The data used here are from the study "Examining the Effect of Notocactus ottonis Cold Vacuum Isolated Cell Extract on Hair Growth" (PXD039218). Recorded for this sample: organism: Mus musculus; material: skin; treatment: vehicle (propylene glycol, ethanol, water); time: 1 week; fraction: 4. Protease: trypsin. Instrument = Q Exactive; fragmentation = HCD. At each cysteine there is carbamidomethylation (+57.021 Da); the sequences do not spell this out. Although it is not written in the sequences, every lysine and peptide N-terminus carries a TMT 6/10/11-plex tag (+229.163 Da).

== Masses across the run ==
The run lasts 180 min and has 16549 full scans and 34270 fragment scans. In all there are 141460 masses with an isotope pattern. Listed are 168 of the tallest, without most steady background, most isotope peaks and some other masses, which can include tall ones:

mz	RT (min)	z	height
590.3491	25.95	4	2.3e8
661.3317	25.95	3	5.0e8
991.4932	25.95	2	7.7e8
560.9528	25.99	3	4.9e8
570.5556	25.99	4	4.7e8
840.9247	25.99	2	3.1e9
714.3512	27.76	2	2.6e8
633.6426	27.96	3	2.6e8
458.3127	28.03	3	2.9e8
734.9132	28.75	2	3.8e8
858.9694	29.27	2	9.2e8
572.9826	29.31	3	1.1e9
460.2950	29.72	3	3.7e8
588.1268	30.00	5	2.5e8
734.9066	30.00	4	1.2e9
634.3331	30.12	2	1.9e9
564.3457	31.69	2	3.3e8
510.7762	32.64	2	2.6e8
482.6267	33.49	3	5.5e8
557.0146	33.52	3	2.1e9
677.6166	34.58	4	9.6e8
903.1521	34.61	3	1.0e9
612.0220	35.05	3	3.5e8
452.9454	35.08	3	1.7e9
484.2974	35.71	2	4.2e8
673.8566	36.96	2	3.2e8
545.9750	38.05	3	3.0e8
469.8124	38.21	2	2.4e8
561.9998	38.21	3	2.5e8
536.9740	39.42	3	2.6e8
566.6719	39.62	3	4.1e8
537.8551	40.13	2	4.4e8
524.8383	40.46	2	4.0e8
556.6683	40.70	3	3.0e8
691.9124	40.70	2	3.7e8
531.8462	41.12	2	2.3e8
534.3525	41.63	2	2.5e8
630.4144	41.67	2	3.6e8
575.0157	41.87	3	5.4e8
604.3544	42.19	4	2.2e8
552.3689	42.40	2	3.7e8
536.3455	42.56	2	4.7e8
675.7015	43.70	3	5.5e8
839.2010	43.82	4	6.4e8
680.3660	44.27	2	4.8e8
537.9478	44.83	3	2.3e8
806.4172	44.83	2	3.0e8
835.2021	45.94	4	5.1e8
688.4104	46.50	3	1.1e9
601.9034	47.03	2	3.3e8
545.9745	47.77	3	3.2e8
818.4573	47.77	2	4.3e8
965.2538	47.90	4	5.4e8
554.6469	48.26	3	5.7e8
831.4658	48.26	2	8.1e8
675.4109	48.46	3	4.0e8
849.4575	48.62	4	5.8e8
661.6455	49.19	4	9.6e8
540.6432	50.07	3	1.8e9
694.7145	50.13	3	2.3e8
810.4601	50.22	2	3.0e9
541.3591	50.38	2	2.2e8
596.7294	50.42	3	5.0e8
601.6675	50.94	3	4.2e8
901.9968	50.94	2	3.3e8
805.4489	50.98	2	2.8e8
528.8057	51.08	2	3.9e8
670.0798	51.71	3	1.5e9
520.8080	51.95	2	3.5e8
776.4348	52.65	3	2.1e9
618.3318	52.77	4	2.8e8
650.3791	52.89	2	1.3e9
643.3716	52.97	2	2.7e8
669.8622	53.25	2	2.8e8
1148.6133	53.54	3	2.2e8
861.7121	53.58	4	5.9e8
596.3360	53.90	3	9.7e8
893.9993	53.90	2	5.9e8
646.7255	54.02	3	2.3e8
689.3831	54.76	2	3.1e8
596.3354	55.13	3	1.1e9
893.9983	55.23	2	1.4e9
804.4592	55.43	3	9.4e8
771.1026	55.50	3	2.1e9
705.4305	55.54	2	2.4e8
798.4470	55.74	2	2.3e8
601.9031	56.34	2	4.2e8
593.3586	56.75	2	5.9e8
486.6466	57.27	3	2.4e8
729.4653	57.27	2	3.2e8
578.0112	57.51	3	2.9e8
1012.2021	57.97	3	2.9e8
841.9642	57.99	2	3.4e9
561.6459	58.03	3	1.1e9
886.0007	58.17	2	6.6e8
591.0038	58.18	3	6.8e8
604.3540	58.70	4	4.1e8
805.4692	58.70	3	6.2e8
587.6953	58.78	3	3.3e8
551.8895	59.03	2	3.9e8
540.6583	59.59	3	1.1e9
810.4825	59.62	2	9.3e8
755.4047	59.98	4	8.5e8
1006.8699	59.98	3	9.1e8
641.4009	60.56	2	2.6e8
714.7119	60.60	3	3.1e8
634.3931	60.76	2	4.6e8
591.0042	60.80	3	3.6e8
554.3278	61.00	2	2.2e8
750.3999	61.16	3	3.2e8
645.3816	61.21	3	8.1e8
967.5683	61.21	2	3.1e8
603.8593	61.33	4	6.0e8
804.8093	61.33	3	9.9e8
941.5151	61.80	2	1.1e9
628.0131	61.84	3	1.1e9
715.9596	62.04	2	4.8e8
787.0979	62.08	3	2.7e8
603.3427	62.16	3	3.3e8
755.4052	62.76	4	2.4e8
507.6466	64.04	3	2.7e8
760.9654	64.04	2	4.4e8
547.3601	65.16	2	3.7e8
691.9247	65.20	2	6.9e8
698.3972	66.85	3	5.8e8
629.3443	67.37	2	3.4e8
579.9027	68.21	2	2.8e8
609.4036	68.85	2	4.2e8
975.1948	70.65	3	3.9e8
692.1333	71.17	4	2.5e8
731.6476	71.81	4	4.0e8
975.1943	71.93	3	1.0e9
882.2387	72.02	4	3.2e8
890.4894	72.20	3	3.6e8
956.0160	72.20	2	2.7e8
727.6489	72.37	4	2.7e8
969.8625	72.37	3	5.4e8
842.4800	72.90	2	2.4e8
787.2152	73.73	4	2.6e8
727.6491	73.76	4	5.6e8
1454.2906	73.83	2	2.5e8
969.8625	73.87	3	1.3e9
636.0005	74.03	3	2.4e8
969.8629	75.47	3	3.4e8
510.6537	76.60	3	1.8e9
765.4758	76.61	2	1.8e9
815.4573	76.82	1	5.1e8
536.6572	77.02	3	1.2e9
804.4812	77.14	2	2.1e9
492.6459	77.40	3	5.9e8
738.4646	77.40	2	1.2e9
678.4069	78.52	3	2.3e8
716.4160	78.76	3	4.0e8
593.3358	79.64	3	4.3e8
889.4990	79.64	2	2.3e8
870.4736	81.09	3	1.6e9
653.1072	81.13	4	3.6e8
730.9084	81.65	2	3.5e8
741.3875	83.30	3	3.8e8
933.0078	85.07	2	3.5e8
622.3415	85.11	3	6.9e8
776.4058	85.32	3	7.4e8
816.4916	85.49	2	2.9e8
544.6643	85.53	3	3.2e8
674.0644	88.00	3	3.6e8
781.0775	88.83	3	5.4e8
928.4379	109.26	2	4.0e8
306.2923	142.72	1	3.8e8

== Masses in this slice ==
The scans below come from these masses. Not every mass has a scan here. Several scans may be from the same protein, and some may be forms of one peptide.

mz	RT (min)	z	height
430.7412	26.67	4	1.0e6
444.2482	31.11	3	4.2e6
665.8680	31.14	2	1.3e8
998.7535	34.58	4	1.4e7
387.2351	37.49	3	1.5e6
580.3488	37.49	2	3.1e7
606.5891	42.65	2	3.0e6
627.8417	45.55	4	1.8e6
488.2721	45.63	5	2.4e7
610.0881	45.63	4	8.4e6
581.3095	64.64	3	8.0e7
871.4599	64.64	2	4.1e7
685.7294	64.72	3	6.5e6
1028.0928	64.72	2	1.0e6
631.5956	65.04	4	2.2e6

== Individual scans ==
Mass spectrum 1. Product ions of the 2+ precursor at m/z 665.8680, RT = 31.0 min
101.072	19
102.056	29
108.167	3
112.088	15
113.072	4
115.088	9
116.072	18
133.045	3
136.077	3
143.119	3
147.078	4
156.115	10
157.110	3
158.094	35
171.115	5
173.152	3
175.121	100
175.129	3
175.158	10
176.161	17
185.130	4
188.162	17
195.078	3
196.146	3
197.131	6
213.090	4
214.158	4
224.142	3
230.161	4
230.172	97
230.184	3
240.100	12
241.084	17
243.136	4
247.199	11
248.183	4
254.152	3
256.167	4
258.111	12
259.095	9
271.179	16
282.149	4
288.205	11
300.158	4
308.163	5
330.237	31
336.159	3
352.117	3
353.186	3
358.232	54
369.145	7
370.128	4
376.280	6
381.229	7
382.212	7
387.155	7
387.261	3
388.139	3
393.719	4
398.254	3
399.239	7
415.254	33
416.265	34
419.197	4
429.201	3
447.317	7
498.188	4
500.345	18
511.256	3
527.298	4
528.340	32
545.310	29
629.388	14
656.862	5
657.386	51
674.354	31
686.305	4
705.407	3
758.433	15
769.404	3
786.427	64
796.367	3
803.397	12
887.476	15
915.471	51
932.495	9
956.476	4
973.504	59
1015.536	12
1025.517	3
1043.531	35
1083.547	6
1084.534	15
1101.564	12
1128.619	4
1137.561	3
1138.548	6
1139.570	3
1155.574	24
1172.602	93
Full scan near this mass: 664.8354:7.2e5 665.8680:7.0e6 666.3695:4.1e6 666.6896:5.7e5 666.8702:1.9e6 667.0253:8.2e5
Candidates:
- QGLEEEQLR (confidence 99%)
Protein: Trichohyalin (Tchh, A0A0B4J1F9, Mus musculus)
Fragment ions: 175.121 -> y1, 230.172 -> intact tag, 786.427 -> b5, 973.504 -> y8, 358.232 -> b1, 657.386 -> b4, 915.471 -> b6, 1043.531 -> b7, 158.094 -> y1-NH3, 416.265 -> y3, 415.254 -> b2, 528.340 -> b3, 330.237 -> a1, 674.354 -> y5, 545.310 -> y4, 102.056 -> immonium E, 101.072 -> immonium Q, 500.345 -> a3, 241.084 -> int. EE-H2O, 271.179 -> y2-NH3, 112.088 -> immonium R-NH3, 758.433 -> a5, 887.476 -> a6, 629.388 -> a4, 240.100 -> int. EQ-H2O, 803.397 -> y6, 1015.536 -> a7, 258.111 -> int. EQ, 288.205 -> y2, 259.095 -> int. EE, 369.145 -> int. EEQ-H2O, 399.239 -> y3-NH3, 387.155 -> int. EEQ, 656.862 -> precursor-H2O^2+, 171.115 -> int. GL, 527.298 -> y4-H2O, 956.476 -> y8-NH3, 300.158 -> int. GLE, 243.136 -> int. LE, 370.128 -> int. EEE-H2O, 282.149 -> int. GLE-H2O, 398.254 -> y3-H2O, 769.404 -> b5-NH3, 429.201 -> int. GLEE, 157.110 -> y1-H2O, 143.119 -> int. GL-CO, 387.261 -> a2, 388.139 -> int. EEE, 1025.517 -> b7-H2O

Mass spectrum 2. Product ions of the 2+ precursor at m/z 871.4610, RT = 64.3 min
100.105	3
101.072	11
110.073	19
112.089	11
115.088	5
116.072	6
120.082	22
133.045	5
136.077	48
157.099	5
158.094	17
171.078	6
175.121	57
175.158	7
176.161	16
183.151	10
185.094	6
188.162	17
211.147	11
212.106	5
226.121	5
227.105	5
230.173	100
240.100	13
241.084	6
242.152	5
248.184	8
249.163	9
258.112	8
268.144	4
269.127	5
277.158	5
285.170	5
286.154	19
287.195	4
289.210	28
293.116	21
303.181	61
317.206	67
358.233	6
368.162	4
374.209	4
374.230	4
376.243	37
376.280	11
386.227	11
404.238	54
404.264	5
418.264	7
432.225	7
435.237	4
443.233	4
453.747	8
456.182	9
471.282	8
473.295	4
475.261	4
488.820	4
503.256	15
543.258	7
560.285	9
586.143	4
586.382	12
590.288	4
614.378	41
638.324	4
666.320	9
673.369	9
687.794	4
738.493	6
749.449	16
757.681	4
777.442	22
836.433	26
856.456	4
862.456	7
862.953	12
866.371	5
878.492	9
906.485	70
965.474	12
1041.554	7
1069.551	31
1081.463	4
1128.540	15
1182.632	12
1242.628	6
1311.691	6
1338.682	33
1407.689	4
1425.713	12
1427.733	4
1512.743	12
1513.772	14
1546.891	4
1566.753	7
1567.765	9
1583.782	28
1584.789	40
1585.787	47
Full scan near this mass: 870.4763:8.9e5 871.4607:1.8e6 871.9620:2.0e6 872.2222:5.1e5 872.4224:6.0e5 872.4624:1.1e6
Candidates:
- SSPLYEYIQEQR (confidence 99%)
Protein: Trichohyalin (Tchh, A0A0B4J1F9, Mus musculus)
Fragment ions: 230.173 -> intact tag, 906.485 -> b6, 317.206 -> b1, 303.181 -> y2, 175.121 -> y1, 404.238 -> b2, 136.077 -> immonium Y, 614.378 -> b4, 376.243 -> a2, 1338.682 -> y10, 1069.551 -> b7, 289.210 -> a1, 836.433 -> y6, 777.442 -> b5, 293.116 -> int. YE, 286.154 -> y2-NH3, 158.094 -> y1-NH3, 749.449 -> a5, 1128.540 -> y8, 503.256 -> int. PLYE, 240.100 -> int. QE-H2O, 862.953 -> precursor-NH3^2+, 965.474 -> y7, 1425.713 -> y11, 1182.632 -> b8, 586.382 -> a4, 101.072 -> immonium Q, 112.089 -> immonium R-NH3, 211.147 -> int. PL, 386.227 -> b2-H2O, 183.151 -> int. PL-CO, 666.320 -> int. PLYEY, 673.369 -> y5, 456.182 -> int. YEY, 560.285 -> y4, 249.163 -> int. LY-CO, 878.492 -> a6, 258.112 -> int. QE, 1041.554 -> a7, 862.456 -> precursor-H2O^2+, 432.225 -> y3, 543.258 -> y4-NH3, 185.094 -> int. SP, 157.099 -> int. SP-CO, 277.158 -> int. LY, 285.170 -> y2-H2O, 242.152 -> int. IQ, 374.209 -> int. PLY, 473.295 -> a3

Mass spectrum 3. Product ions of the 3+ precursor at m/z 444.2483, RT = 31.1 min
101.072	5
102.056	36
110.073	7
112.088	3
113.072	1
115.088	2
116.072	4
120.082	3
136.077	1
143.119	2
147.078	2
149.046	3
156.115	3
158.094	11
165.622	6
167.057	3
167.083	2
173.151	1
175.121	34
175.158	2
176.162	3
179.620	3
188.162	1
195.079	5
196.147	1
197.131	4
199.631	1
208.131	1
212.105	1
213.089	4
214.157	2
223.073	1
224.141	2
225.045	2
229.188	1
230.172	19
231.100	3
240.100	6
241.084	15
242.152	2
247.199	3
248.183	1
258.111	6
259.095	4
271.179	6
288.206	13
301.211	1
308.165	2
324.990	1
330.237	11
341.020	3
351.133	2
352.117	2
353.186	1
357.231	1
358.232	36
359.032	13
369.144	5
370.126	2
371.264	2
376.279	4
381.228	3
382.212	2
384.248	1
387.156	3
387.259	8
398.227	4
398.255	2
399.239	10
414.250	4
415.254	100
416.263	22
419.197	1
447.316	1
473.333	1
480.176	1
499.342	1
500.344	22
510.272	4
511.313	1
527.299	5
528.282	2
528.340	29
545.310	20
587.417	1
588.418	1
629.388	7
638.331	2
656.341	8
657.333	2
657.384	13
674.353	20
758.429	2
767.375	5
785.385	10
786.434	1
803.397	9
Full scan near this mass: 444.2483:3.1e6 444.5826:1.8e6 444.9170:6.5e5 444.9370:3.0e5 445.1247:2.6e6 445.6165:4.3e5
The same neutral mass as scan 1, at another charge and at about the same time. The peaks in common include scan 1's b4, b5, y1, y2, y3, y4, y5 and y6.
Candidates:
- QGLEEEQLR (confidence 99%)
Protein: Trichohyalin (Tchh, A0A0B4J1F9, Mus musculus)
Fragment ions: 415.254 -> b2, 358.232 -> b1, 102.056 -> immonium E, 175.121 -> y1, 528.340 -> b3, 416.263 -> y3, 500.344 -> a3, 545.310 -> y4, 674.353 -> y5, 230.172 -> intact tag, 241.084 -> int. EE-H2O, 657.384 -> b4, 288.206 -> y2, 330.237 -> a1, 158.094 -> y1-NH3, 785.385 -> y6-H2O, 399.239 -> y3-NH3, 803.397 -> y6, 387.259 -> a2, 656.341 -> y5-H2O, 629.388 -> a4, 240.100 -> int. EQ-H2O, 271.179 -> y2-NH3, 258.111 -> int. EQ, 527.299 -> y4-H2O, 101.072 -> immonium Q, 369.144 -> int. EEQ-H2O, 398.227 -> b2-NH3, 259.095 -> int. EE, 112.088 -> immonium R-NH3, 231.100 -> int. EE-CO, 387.156 -> int. EEQ, 398.255 -> y3-H2O, 214.157 -> int. QL-CO, 758.429 -> a5, 657.333 -> y5-NH3, 242.152 -> int. QL, 528.282 -> y4-NH3, 786.434 -> b5, 511.313 -> b3-NH3

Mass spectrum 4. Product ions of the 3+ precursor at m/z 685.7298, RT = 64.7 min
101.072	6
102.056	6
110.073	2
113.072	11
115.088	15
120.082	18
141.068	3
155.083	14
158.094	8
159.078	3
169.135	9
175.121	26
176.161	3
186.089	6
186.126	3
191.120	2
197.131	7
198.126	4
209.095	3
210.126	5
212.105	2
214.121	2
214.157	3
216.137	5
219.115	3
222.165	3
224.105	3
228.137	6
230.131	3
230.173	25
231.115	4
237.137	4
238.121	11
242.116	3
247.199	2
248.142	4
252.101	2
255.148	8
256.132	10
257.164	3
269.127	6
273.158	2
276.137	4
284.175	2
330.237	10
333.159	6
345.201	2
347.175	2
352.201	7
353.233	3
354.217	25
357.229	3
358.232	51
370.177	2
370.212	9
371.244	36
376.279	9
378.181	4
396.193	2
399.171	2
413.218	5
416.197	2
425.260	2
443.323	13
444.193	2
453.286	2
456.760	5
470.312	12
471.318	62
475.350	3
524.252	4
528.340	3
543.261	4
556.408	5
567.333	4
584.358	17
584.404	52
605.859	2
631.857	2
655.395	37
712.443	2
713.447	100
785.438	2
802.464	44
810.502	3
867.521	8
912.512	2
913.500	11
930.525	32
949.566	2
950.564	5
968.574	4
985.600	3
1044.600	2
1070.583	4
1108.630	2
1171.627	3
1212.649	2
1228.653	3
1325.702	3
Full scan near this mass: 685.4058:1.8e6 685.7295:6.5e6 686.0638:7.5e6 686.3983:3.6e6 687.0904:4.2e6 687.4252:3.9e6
Candidates:
- QILEPGTRQ[+0.9840]FANVPVR (confidence 90%)
Protein: Trichohyalin (Tchh, A0A0B4J1F9, Mus musculus)
Fragment ions: 713.447 -> b4, 471.318 -> b2, 584.404 -> b3, 358.232 -> b1, 802.464 -> y7, 655.395 -> y6, 371.244 -> y3, 175.121 -> y1, 230.173 -> intact tag, 354.217 -> y3-NH3, 120.082 -> immonium F, 584.358 -> y5, 155.083 -> int. PG, 443.323 -> a2, 470.312 -> y4, 238.121 -> int. PGT-H2O, 256.132 -> int. PGT, 330.237 -> a1, 169.135 -> int. VP-CO, 158.094 -> y1-NH3, 867.521 -> b6, 197.131 -> int. VP, 333.159 -> int. FAN, 101.072 -> immonium Q, 102.056 -> immonium E, 186.089 -> int. AN, 556.408 -> a3, 950.564 -> b7-H2O, 1070.583 -> y9-NH3, 968.574 -> b7, 567.333 -> y5-NH3, 353.233 -> y3-H2O, 219.115 -> int. FA, 141.068 -> int. GT-H2O, 1228.653 -> y11-NH3, 257.164 -> y2-NH3, 186.126 -> y3^2+, 1325.702 -> y12-NH3, 1171.627 -> y10-NH3, 810.502 -> b5, 159.078 -> int. GT, 214.121 -> int. NV, 785.438 -> y7-NH3, 453.286 -> y4-NH3, 191.120 -> int. FA-CO

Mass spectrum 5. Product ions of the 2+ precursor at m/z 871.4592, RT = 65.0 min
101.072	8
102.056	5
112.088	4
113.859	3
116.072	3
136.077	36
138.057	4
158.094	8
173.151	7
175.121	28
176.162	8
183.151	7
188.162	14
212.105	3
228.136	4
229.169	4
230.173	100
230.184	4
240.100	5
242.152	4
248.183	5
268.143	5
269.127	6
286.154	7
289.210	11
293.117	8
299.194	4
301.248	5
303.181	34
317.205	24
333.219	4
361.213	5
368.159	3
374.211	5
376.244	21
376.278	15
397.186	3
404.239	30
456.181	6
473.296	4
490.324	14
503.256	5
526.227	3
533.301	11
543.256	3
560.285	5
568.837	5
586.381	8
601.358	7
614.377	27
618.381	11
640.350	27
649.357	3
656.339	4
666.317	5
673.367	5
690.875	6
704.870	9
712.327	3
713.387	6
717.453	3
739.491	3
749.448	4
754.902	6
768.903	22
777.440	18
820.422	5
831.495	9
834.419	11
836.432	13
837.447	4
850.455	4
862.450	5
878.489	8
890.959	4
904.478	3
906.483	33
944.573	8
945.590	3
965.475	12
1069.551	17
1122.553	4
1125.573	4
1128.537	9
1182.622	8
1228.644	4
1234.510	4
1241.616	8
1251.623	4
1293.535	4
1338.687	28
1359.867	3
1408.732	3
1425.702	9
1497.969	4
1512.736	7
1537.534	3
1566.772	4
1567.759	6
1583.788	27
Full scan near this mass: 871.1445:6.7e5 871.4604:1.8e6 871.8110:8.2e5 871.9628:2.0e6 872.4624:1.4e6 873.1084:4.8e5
The same precursor as scan 2. The peaks in common include scan 2's y2, y4, y5, y6, y7, y8, y10 and y11.
Candidates:
- SSPLYEYIQEQR (confidence 99%)
Protein: Trichohyalin (Tchh, A0A0B4J1F9, Mus musculus)
Fragment ions: 230.173 -> intact tag, 136.077 -> immonium Y, 303.181 -> y2, 906.483 -> b6, 404.239 -> b2, 1338.687 -> y10, 175.121 -> y1, 614.377 -> b4, 317.205 -> b1, 376.244 -> a2, 777.440 -> b5, 1069.551 -> b7, 836.432 -> y6, 965.475 -> y7, 289.210 -> a1, 1425.702 -> y11, 1128.537 -> y8, 1182.622 -> b8, 878.489 -> a6, 586.381 -> a4, 293.117 -> int. YE, 158.094 -> y1-NH3, 101.072 -> immonium Q, 1241.616 -> y9, 286.154 -> y2-NH3, 456.181 -> int. YEY, 862.450 -> precursor-H2O^2+, 673.367 -> y5, 666.317 -> int. PLYEY, 560.285 -> y4, 374.211 -> int. PLY, 503.256 -> int. PLYE, 102.056 -> immonium E, 473.296 -> a3, 749.448 -> a5, 112.088 -> immonium R-NH3, 242.152 -> int. IQ, 656.339 -> y5-NH3, 543.256 -> y4-NH3

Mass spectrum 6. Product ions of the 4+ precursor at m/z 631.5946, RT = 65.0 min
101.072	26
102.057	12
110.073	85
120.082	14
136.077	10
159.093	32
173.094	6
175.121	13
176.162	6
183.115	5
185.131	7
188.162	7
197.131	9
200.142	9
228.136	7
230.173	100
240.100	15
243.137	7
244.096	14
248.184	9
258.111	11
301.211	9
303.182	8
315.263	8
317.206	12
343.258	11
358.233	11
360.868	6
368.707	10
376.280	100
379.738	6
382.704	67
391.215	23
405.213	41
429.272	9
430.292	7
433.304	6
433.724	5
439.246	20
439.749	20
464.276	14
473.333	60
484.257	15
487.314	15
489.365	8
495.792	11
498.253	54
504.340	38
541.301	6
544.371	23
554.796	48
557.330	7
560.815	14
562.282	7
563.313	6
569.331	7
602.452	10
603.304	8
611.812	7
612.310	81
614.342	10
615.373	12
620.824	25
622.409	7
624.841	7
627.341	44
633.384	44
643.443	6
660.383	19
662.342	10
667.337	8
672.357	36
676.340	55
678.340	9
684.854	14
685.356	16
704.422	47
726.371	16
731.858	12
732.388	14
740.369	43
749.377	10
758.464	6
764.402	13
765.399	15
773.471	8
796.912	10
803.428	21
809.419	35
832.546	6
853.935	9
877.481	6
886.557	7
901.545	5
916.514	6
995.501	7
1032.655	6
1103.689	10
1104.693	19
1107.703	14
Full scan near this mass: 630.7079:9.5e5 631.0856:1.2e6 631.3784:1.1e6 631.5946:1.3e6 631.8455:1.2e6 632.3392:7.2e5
Candidates:
- QAQDHWLDQQLNIAEQK (confidence 99%)
Protein: Serine/threonine-protein phosphatase CPPED1 (Cpped1, Q8BFS6, Mus musculus)
Fragment ions: 376.280 -> y1, 230.173 -> intact tag, 110.073 -> immonium H, 612.310 -> b8^2+, 676.340 -> b9^2+, 498.253 -> b6^2+, 554.796 -> b7^2+, 704.422 -> y4, 633.384 -> y3, 627.341 -> precursor-NH3^4+, 740.369 -> b10^2+, 405.213 -> b5^2+, 504.340 -> y2, 672.357 -> b4, 809.419 -> b5, 159.093 -> immonium W, 101.072 -> immonium Q, 240.100 -> int. EQ-H2O, 484.257 -> int. QQLN, 487.314 -> y2-NH3, 244.096 -> int. QD, 731.858 -> b10-NH3^2+, 102.057 -> immonium E, 615.373 -> y3-H2O, 358.233 -> b1, 258.111 -> int. EQ, 796.912 -> b11^2+, 429.272 -> b2, 853.935 -> b12^2+, 200.142 -> int. LN-CO, 603.304 -> b8-H2O^2+, 667.337 -> b9-H2O^2+, 228.136 -> int. LN, 557.330 -> b3, 185.131 -> int. IA, 995.501 -> b6

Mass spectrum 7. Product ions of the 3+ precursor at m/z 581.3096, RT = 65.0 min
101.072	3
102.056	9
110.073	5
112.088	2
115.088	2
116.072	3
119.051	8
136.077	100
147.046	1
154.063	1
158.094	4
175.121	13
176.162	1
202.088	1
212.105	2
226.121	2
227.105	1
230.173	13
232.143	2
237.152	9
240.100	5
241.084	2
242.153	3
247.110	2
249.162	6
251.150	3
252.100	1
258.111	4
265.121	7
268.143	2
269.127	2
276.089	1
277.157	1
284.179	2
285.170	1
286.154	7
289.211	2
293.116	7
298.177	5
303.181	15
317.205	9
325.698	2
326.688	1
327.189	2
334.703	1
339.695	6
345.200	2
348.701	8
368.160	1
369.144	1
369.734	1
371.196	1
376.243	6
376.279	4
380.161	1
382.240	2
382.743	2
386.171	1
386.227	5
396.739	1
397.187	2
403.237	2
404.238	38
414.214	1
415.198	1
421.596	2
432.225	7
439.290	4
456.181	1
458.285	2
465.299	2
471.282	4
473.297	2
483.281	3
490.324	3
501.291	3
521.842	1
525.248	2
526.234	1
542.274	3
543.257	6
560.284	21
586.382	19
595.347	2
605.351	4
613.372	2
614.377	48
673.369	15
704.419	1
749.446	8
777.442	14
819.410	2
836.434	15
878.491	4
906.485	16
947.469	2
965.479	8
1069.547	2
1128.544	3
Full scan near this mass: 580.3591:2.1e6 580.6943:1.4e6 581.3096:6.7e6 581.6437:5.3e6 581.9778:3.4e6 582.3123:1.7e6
Same neutral mass as scan 2, at another charge. Shared peaks include that scan's y1, y2, y3, y4, y5, y6, y7 and y8.
Candidates:
- SSPLYEYIQEQR (confidence 99%)
Protein: Trichohyalin (Tchh, A0A0B4J1F9, Mus musculus)
Fragment ions: 136.077 -> immonium Y, 614.377 -> b4, 404.238 -> b2, 560.284 -> y4, 586.382 -> a4, 906.485 -> b6, 673.369 -> y5, 836.434 -> y6, 303.181 -> y2, 777.442 -> b5, 175.121 -> y1, 230.173 -> intact tag, 317.205 -> b1, 102.056 -> immonium E, 749.446 -> a5, 965.479 -> y7, 265.121 -> int. YE-CO, 286.154 -> y2-NH3, 293.116 -> int. YE, 432.225 -> y3, 376.243 -> a2, 543.257 -> y4-NH3, 249.162 -> int. LY-CO, 240.100 -> int. QE-H2O, 386.227 -> b2-H2O, 298.177 -> int. SPL, 158.094 -> y1-NH3, 258.111 -> int. QE, 878.491 -> a6, 501.291 -> b3, 1128.544 -> y8, 542.274 -> y4-H2O, 101.072 -> immonium Q, 242.153 -> int. IQ, 483.281 -> b3-H2O, 947.469 -> y7-H2O, 112.088 -> immonium R-NH3, 819.410 -> y6-NH3, 289.211 -> a1, 1069.547 -> b7, 473.297 -> a3, 277.157 -> int. LY, 371.196 -> int. IQE, 368.160 -> int. QEQ-H2O, 415.198 -> y3-NH3, 414.214 -> y3-H2O, 456.181 -> int. YEY, 285.170 -> y2-H2O, 386.171 -> int. QEQ

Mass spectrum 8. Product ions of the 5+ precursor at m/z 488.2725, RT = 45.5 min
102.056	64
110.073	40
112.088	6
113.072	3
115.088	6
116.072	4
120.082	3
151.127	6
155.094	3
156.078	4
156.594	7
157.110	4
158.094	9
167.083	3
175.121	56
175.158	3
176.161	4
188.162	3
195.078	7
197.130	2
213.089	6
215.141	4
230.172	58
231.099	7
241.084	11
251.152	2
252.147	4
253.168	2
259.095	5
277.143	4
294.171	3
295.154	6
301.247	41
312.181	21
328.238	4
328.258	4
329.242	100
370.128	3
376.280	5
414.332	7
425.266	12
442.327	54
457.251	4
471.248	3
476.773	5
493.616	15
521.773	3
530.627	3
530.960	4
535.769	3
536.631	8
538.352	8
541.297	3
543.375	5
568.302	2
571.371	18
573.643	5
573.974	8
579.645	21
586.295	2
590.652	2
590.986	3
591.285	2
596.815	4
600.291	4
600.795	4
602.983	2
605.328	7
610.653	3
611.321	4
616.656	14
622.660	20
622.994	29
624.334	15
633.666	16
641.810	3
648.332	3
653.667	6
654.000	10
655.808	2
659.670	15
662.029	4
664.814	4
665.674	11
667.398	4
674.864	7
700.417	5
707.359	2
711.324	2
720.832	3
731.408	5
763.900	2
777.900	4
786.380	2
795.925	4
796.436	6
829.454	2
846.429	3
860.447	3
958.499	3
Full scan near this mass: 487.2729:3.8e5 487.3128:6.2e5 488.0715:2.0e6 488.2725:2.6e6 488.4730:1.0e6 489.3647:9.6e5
Candidates:
- VLEEEELRQEREELLHR selected as M+1 (confidence 99%)
Protein: Trichohyalin (Tchh, A0A0B4J1F9, Mus musculus)
Fragment ions: 329.242 -> b1, 102.056 -> immonium E, 230.172 -> intact tag, 175.121 -> y1, 442.327 -> b2, 301.247 -> a1, 110.073 -> immonium H, 622.994 -> y14^3+ isotope, 312.181 -> y2, 579.645 -> y13^3+, 622.660 -> y14^3+, 571.371 -> b3, 633.666 -> b13^3+, 493.616 -> y11^3+, 425.266 -> y3, 241.084 -> int. EE-H2O, 665.674 -> y15^3+, 158.094 -> y1-NH3, 536.631 -> y12^3+, 538.352 -> y4, 674.864 -> y10-NH3^2+, 414.332 -> a2, 156.594 -> y2^2+, 231.099 -> int. EE-CO, 605.328 -> y9^2+, 112.088 -> immonium R-NH3, 796.436 -> y6, 295.154 -> y2-NH3, 259.095 -> int. EE, 543.375 -> a3, 700.417 -> b4, 731.408 -> y11-NH3^2+, 476.773 -> y7^2+, 157.110 -> y1-H2O, 795.925 -> y12-NH3^2+, 596.815 -> y9-NH3^2+, 667.398 -> y5, 860.447 -> y13-NH3^2+, 590.986 -> b12^3+ isotope, 541.297 -> y8^2+, 958.499 -> b6, 294.171 -> y2-H2O, 251.152 -> int. LH, 590.652 -> b12^3+, 829.454 -> b5

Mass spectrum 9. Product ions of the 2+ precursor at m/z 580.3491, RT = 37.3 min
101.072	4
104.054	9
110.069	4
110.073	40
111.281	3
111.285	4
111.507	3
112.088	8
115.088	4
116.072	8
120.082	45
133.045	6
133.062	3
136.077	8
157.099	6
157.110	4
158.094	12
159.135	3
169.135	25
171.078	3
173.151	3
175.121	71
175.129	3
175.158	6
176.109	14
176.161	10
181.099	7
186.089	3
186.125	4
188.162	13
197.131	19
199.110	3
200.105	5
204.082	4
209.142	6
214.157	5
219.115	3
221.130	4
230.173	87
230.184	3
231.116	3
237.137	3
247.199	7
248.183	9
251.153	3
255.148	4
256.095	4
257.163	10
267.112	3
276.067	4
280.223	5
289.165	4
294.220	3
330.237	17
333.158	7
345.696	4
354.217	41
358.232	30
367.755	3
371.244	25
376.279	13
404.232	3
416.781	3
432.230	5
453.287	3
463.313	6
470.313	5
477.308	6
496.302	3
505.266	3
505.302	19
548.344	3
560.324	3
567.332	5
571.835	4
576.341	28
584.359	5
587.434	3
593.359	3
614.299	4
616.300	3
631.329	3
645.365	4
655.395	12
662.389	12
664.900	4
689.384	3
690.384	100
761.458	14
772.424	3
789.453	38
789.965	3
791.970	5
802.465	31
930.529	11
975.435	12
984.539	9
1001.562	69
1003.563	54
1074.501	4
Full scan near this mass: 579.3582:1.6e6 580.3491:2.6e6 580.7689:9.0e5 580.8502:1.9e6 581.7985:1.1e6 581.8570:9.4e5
Relative to scan 4, the neutral mass is about 895.48 Da lighter. The peaks in common include that scan's b1, y1, y3, y4, y5, y6 and y7.
Candidates:
- QFANVPVR (confidence 99%)
Protein: Trichohyalin (Tchh, A0A0B4J1F9, Mus musculus)
Fragment ions: 690.384 -> b4, 230.173 -> intact tag, 175.121 -> y1, 120.082 -> immonium F, 354.217 -> y3-NH3, 789.453 -> b5, 802.465 -> y7, 358.232 -> b1, 576.341 -> b3, 169.135 -> int. VP-CO, 371.244 -> y3, 505.302 -> b2, 197.131 -> int. VP, 330.237 -> a1, 761.458 -> a5, 655.395 -> y6, 662.389 -> a4, 158.094 -> y1-NH3, 257.163 -> y2-NH3, 112.088 -> immonium R-NH3, 333.158 -> int. FAN, 477.308 -> a2, 567.332 -> y5-NH3, 470.313 -> y4, 584.359 -> y5, 432.230 -> int. FANV, 101.072 -> immonium Q, 157.110 -> y1-H2O, 571.835 -> precursor-NH3^2+, 186.089 -> int. AN, 453.287 -> y4-NH3, 548.344 -> a3, 219.115 -> int. FA, 772.424 -> b5-NH3

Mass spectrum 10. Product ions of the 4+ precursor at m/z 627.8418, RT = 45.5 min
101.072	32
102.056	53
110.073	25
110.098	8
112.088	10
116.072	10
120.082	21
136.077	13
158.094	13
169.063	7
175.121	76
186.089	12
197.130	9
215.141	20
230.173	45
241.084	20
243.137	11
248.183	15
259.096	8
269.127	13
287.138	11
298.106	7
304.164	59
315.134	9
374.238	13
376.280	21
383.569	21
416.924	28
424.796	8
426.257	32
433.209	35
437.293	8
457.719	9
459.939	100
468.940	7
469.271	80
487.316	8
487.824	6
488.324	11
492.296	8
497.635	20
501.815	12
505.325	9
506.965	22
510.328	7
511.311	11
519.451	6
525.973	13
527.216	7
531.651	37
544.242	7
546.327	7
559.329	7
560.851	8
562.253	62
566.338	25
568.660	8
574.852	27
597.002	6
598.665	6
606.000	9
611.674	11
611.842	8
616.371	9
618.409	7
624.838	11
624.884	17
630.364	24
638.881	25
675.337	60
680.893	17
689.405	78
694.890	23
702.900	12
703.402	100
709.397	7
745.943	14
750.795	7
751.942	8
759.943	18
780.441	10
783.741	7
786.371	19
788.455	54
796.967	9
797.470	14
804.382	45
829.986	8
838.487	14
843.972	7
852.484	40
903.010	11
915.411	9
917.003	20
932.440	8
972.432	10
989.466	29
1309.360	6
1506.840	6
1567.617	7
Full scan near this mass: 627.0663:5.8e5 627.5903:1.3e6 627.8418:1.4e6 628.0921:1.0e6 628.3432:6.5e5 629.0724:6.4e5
Candidates:
- KFREEQELGQELEEER selected as M+1 (confidence 99%)
Protein: Trichohyalin (Tchh, A0A0B4J1F9, Mus musculus)
Fragment ions: 703.402 -> b7^2+, 469.271 -> b7^3+, 175.121 -> y1, 562.253 -> y4, 675.337 -> y5, 304.164 -> y2, 788.455 -> b9^2+, 102.056 -> immonium E, 230.173 -> intact tag, 804.382 -> y6, 852.484 -> b10^2+, 433.209 -> y3, 426.257 -> b6^3+, 101.072 -> immonium Q, 989.466 -> y8, 574.852 -> b5^2+, 638.881 -> b6^2+, 566.338 -> b5-NH3^2+, 630.364 -> b6-NH3^2+, 694.890 -> b7-NH3^2+, 506.965 -> b8^3+, 383.569 -> b5^3+, 120.082 -> immonium F, 215.141 -> int. EL-CO, 917.003 -> b11^2+, 241.084 -> int. EE-H2O, 786.371 -> y6-H2O, 759.943 -> b8^2+, 158.094 -> y1-NH3, 525.973 -> b9^3+, 501.815 -> b4-NH3^2+, 186.089 -> int. GQ, 243.137 -> int. EL, 287.138 -> y2-NH3, 611.674 -> b11^3+, 112.088 -> immonium R-NH3, 972.432 -> y8-NH3, 915.411 -> y7-NH3, 315.134 -> int. GQE, 457.719 -> y7-H2O^2+, 259.096 -> int. EE, 568.660 -> b10^3+, 437.293 -> b3-NH3^2+, 932.440 -> y7, 544.242 -> y4-H2O, 510.328 -> b4^2+, 843.972 -> b10-NH3^2+

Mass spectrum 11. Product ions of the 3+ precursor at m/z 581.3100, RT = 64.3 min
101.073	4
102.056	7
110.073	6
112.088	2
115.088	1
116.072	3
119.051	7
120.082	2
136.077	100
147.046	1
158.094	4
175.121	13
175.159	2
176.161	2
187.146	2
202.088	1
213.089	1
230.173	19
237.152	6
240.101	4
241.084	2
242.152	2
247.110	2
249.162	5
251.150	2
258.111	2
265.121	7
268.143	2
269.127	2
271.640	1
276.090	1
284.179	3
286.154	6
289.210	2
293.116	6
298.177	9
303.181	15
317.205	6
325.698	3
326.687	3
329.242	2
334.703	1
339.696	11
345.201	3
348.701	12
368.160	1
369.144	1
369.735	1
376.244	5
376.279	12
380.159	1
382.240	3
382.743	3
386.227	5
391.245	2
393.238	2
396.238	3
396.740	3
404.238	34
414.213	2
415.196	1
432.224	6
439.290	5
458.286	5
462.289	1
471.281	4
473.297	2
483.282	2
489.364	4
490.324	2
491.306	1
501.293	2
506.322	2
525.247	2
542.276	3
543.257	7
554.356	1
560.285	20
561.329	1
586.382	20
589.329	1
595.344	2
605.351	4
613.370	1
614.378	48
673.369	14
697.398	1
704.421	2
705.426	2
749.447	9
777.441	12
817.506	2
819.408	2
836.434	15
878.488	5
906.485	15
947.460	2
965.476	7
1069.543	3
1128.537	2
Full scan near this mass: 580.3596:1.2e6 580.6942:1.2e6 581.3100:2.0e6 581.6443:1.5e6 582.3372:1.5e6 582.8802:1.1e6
The same neutral mass as scan 2, in a different charge state and at about the same time. The peaks in common include scan 2's y1, y2, y3, y4, y5, y6, y7 and y8.
Candidates:
- SSPLYEYIQEQR (confidence 99%)
Protein: Trichohyalin (Tchh, A0A0B4J1F9, Mus musculus)
Fragment ions: 136.077 -> immonium Y, 614.378 -> b4, 404.238 -> b2, 560.285 -> y4, 586.382 -> a4, 230.173 -> intact tag, 303.181 -> y2, 906.485 -> b6, 836.434 -> y6, 673.369 -> y5, 175.121 -> y1, 777.441 -> b5, 749.447 -> a5, 298.177 -> int. SPL, 965.476 -> y7, 102.056 -> immonium E, 265.121 -> int. YE-CO, 543.257 -> y4-NH3, 293.116 -> int. YE, 432.224 -> y3, 286.154 -> y2-NH3, 317.205 -> b1, 386.227 -> b2-H2O, 878.488 -> a6, 376.244 -> a2, 158.094 -> y1-NH3, 240.101 -> int. QE-H2O, 101.073 -> immonium Q, 542.276 -> y4-H2O, 1069.543 -> b7, 483.282 -> b3-H2O, 258.111 -> int. QE, 1128.537 -> y8, 947.460 -> y7-H2O, 289.210 -> a1, 501.293 -> b3, 242.152 -> int. IQ, 414.213 -> y3-H2O, 112.088 -> immonium R-NH3, 819.408 -> y6-NH3, 473.297 -> a3, 271.640 -> y4-H2O^2+, 415.196 -> y3-NH3

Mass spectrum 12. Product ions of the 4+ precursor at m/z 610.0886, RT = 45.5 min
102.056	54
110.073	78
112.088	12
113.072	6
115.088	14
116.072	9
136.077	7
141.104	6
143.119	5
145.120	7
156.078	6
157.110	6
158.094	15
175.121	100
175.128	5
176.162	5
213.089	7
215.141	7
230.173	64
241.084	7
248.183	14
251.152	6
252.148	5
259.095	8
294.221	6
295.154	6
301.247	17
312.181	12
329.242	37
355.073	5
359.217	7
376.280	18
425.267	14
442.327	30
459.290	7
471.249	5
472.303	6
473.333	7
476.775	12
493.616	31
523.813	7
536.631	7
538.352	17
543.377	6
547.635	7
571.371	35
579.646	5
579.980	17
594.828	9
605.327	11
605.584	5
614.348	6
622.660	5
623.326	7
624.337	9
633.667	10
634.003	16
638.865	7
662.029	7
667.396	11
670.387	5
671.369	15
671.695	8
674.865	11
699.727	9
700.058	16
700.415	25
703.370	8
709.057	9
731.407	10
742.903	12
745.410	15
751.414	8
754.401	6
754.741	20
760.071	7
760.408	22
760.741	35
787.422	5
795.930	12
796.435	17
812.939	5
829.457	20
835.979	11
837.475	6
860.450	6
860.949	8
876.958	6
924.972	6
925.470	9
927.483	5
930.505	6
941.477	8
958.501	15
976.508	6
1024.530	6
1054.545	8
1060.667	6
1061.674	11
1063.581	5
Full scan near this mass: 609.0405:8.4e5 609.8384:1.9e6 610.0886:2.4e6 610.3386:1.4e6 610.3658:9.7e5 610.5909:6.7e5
Candidates:
- VLEEEELRQEREELLHR selected as M+1 (confidence 99%)
Protein: Trichohyalin (Tchh, A0A0B4J1F9, Mus musculus)
Fragment ions: 175.121 -> y1, 110.073 -> immonium H, 230.173 -> intact tag, 102.056 -> immonium E, 329.242 -> b1, 571.371 -> b3, 493.616 -> y11^3+, 442.327 -> b2, 700.415 -> b4, 754.741 -> b16^3+, 829.457 -> b5, 579.980 -> y13^3+ isotope, 796.435 -> y6, 538.352 -> y4, 301.247 -> a1, 634.003 -> b13^3+ isotope, 958.501 -> b6, 158.094 -> y1-NH3, 425.267 -> y3, 742.903 -> b10^2+, 312.181 -> y2, 112.088 -> immonium R-NH3, 476.775 -> y7^2+, 795.930 -> y12-NH3^2+, 605.327 -> y9^2+, 674.865 -> y10-NH3^2+, 667.396 -> y5, 731.407 -> y11-NH3^2+, 633.667 -> b13^3+, 925.470 -> y14-NH3^2+ isotope, 709.057 -> b15^3+, 941.477 -> b13-NH3^2+, 1054.545 -> y16^2+, 703.370 -> y16^3+, 259.095 -> int. EE, 860.949 -> y13-NH3^2+ isotope, 536.631 -> y12^3+, 241.084 -> int. EE-H2O, 547.635 -> b11^3+, 930.505 -> a6, 860.450 -> y13-NH3^2+, 251.152 -> int. LH, 157.110 -> y1-H2O, 295.154 -> y2-NH3, 924.972 -> y14-NH3^2+, 614.348 -> b8^2+, 543.377 -> a3, 876.958 -> b12-NH3^2+, 605.584 -> precursor-NH3^4+, 579.646 -> y13^3+, 1063.581 -> y8-H2O, 622.660 -> y14^3+

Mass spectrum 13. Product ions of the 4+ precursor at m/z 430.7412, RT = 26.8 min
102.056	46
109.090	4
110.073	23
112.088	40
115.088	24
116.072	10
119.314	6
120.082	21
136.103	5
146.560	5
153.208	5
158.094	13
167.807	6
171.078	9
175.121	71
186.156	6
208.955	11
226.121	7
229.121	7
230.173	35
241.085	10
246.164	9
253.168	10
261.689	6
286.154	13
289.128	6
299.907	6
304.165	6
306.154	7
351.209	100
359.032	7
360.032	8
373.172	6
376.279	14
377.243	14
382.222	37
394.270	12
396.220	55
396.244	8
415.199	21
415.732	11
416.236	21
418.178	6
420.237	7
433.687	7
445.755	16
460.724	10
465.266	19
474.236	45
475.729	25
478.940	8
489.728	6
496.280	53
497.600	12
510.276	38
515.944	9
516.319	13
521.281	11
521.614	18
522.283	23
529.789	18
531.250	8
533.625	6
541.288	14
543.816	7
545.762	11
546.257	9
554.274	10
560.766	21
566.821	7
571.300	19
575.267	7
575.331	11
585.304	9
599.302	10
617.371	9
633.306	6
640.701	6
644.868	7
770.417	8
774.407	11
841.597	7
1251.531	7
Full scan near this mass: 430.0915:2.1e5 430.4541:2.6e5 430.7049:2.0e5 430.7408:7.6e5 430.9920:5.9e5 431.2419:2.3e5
Candidates:
- FREEVELRQER (confidence 90%)
Protein: Trichohyalin (Tchh, A0A0B4J1F9, Mus musculus)
Fragment ions: 351.209 -> y5^2+, 175.121 -> y1, 396.220 -> b4^2+, 102.056 -> immonium E, 112.088 -> immonium R-NH3, 510.276 -> b6^2+, 230.173 -> intact tag, 120.082 -> immonium F, 415.199 -> y3-NH3, 571.300 -> y4-NH3, 465.266 -> y7^2+, 529.789 -> y8^2+, 445.755 -> b5^2+, 377.243 -> b1, 158.094 -> y1-NH3, 516.319 -> b2-NH3, 286.154 -> y2-H2O, 521.281 -> y8-NH3^2+, 415.732 -> y6^2+, 774.407 -> b4-NH3, 585.304 -> y9-H2O^2+, 566.821 -> b7^2+, 644.868 -> b8^2+, 304.165 -> y2

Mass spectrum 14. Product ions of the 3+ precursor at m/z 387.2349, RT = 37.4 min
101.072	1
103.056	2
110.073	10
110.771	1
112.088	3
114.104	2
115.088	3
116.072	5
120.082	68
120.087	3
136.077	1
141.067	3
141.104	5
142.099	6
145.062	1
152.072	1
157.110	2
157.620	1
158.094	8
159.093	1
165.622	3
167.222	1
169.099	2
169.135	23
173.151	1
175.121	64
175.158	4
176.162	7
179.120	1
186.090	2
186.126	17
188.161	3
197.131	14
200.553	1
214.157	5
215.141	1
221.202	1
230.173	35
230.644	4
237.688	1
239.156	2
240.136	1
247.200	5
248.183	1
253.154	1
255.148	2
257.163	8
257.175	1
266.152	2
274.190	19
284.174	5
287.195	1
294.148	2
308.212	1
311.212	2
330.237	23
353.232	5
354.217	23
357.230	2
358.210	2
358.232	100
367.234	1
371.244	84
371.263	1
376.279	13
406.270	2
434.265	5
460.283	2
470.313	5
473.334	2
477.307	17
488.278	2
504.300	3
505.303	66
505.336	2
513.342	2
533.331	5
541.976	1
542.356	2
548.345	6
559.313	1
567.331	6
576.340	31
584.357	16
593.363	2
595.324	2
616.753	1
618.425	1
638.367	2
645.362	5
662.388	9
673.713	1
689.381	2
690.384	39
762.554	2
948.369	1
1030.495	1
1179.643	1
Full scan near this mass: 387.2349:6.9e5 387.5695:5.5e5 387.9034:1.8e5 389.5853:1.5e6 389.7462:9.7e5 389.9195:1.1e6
The same neutral mass as scan 9, at another charge and at about the same time. Shared peaks include that scan's b1, b2, b3, b4, y1, y3, y4 and y5.
Candidates:
- QFANVPVR (confidence 99%)
Protein: Trichohyalin (Tchh, A0A0B4J1F9, Mus musculus)
Fragment ions: 358.232 -> b1, 371.244 -> y3, 120.082 -> immonium F, 505.303 -> b2, 175.121 -> y1, 690.384 -> b4, 230.173 -> intact tag, 576.340 -> b3, 354.217 -> y3-NH3, 330.237 -> a1, 169.135 -> int. VP-CO, 274.190 -> y2, 477.307 -> a2, 186.126 -> y3^2+, 584.357 -> y5, 197.131 -> int. VP, 662.388 -> a4, 257.163 -> y2-NH3, 158.094 -> y1-NH3, 548.345 -> a3, 567.331 -> y5-NH3, 353.232 -> y3-H2O, 470.313 -> y4, 112.088 -> immonium R-NH3, 186.090 -> int. AN, 157.110 -> y1-H2O, 488.278 -> b2-NH3, 638.367 -> y6-NH3, 101.072 -> immonium Q, 559.313 -> b3-NH3

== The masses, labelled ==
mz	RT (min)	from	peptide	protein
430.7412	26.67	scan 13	FREEVELRQER	Tchh
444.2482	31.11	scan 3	QGLEEEQLR	Tchh
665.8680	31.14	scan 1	QGLEEEQLR	Tchh
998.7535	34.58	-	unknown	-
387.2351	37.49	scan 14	QFANVPVR	Tchh
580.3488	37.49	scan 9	QFANVPVR	Tchh
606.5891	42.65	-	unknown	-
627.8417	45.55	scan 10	KFREEQELGQELEEER selected as M+1	Tchh
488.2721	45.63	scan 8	VLEEEELRQEREELLHR selected as M+1	Tchh
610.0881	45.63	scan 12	VLEEEELRQEREELLHR selected as M+1	Tchh
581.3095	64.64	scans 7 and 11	SSPLYEYIQEQR	Tchh
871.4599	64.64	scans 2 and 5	SSPLYEYIQEQR	Tchh
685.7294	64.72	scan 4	QILEPGTRQ[+0.9840]FANVPVR	Tchh
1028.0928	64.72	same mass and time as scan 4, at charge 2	QILEPGTRQ[+0.9840]FANVPVR	Tchh
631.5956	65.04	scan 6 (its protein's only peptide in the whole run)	QAQDHWLDQQLNIAEQK	Cpped1 (rests on one peptide)

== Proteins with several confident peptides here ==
- Scans 1, 2, 3, 4, 5, 7, 8, 9, 10, 11, 12, 13 and 14: 7 peptides of Trichohyalin (Tchh, A0A0B4J1F9, Mus musculus). These scans cover residues 1110-1118, 1301-1316, 1401-1417, 1449-1459 and 1567-1594 of its 1599 residues.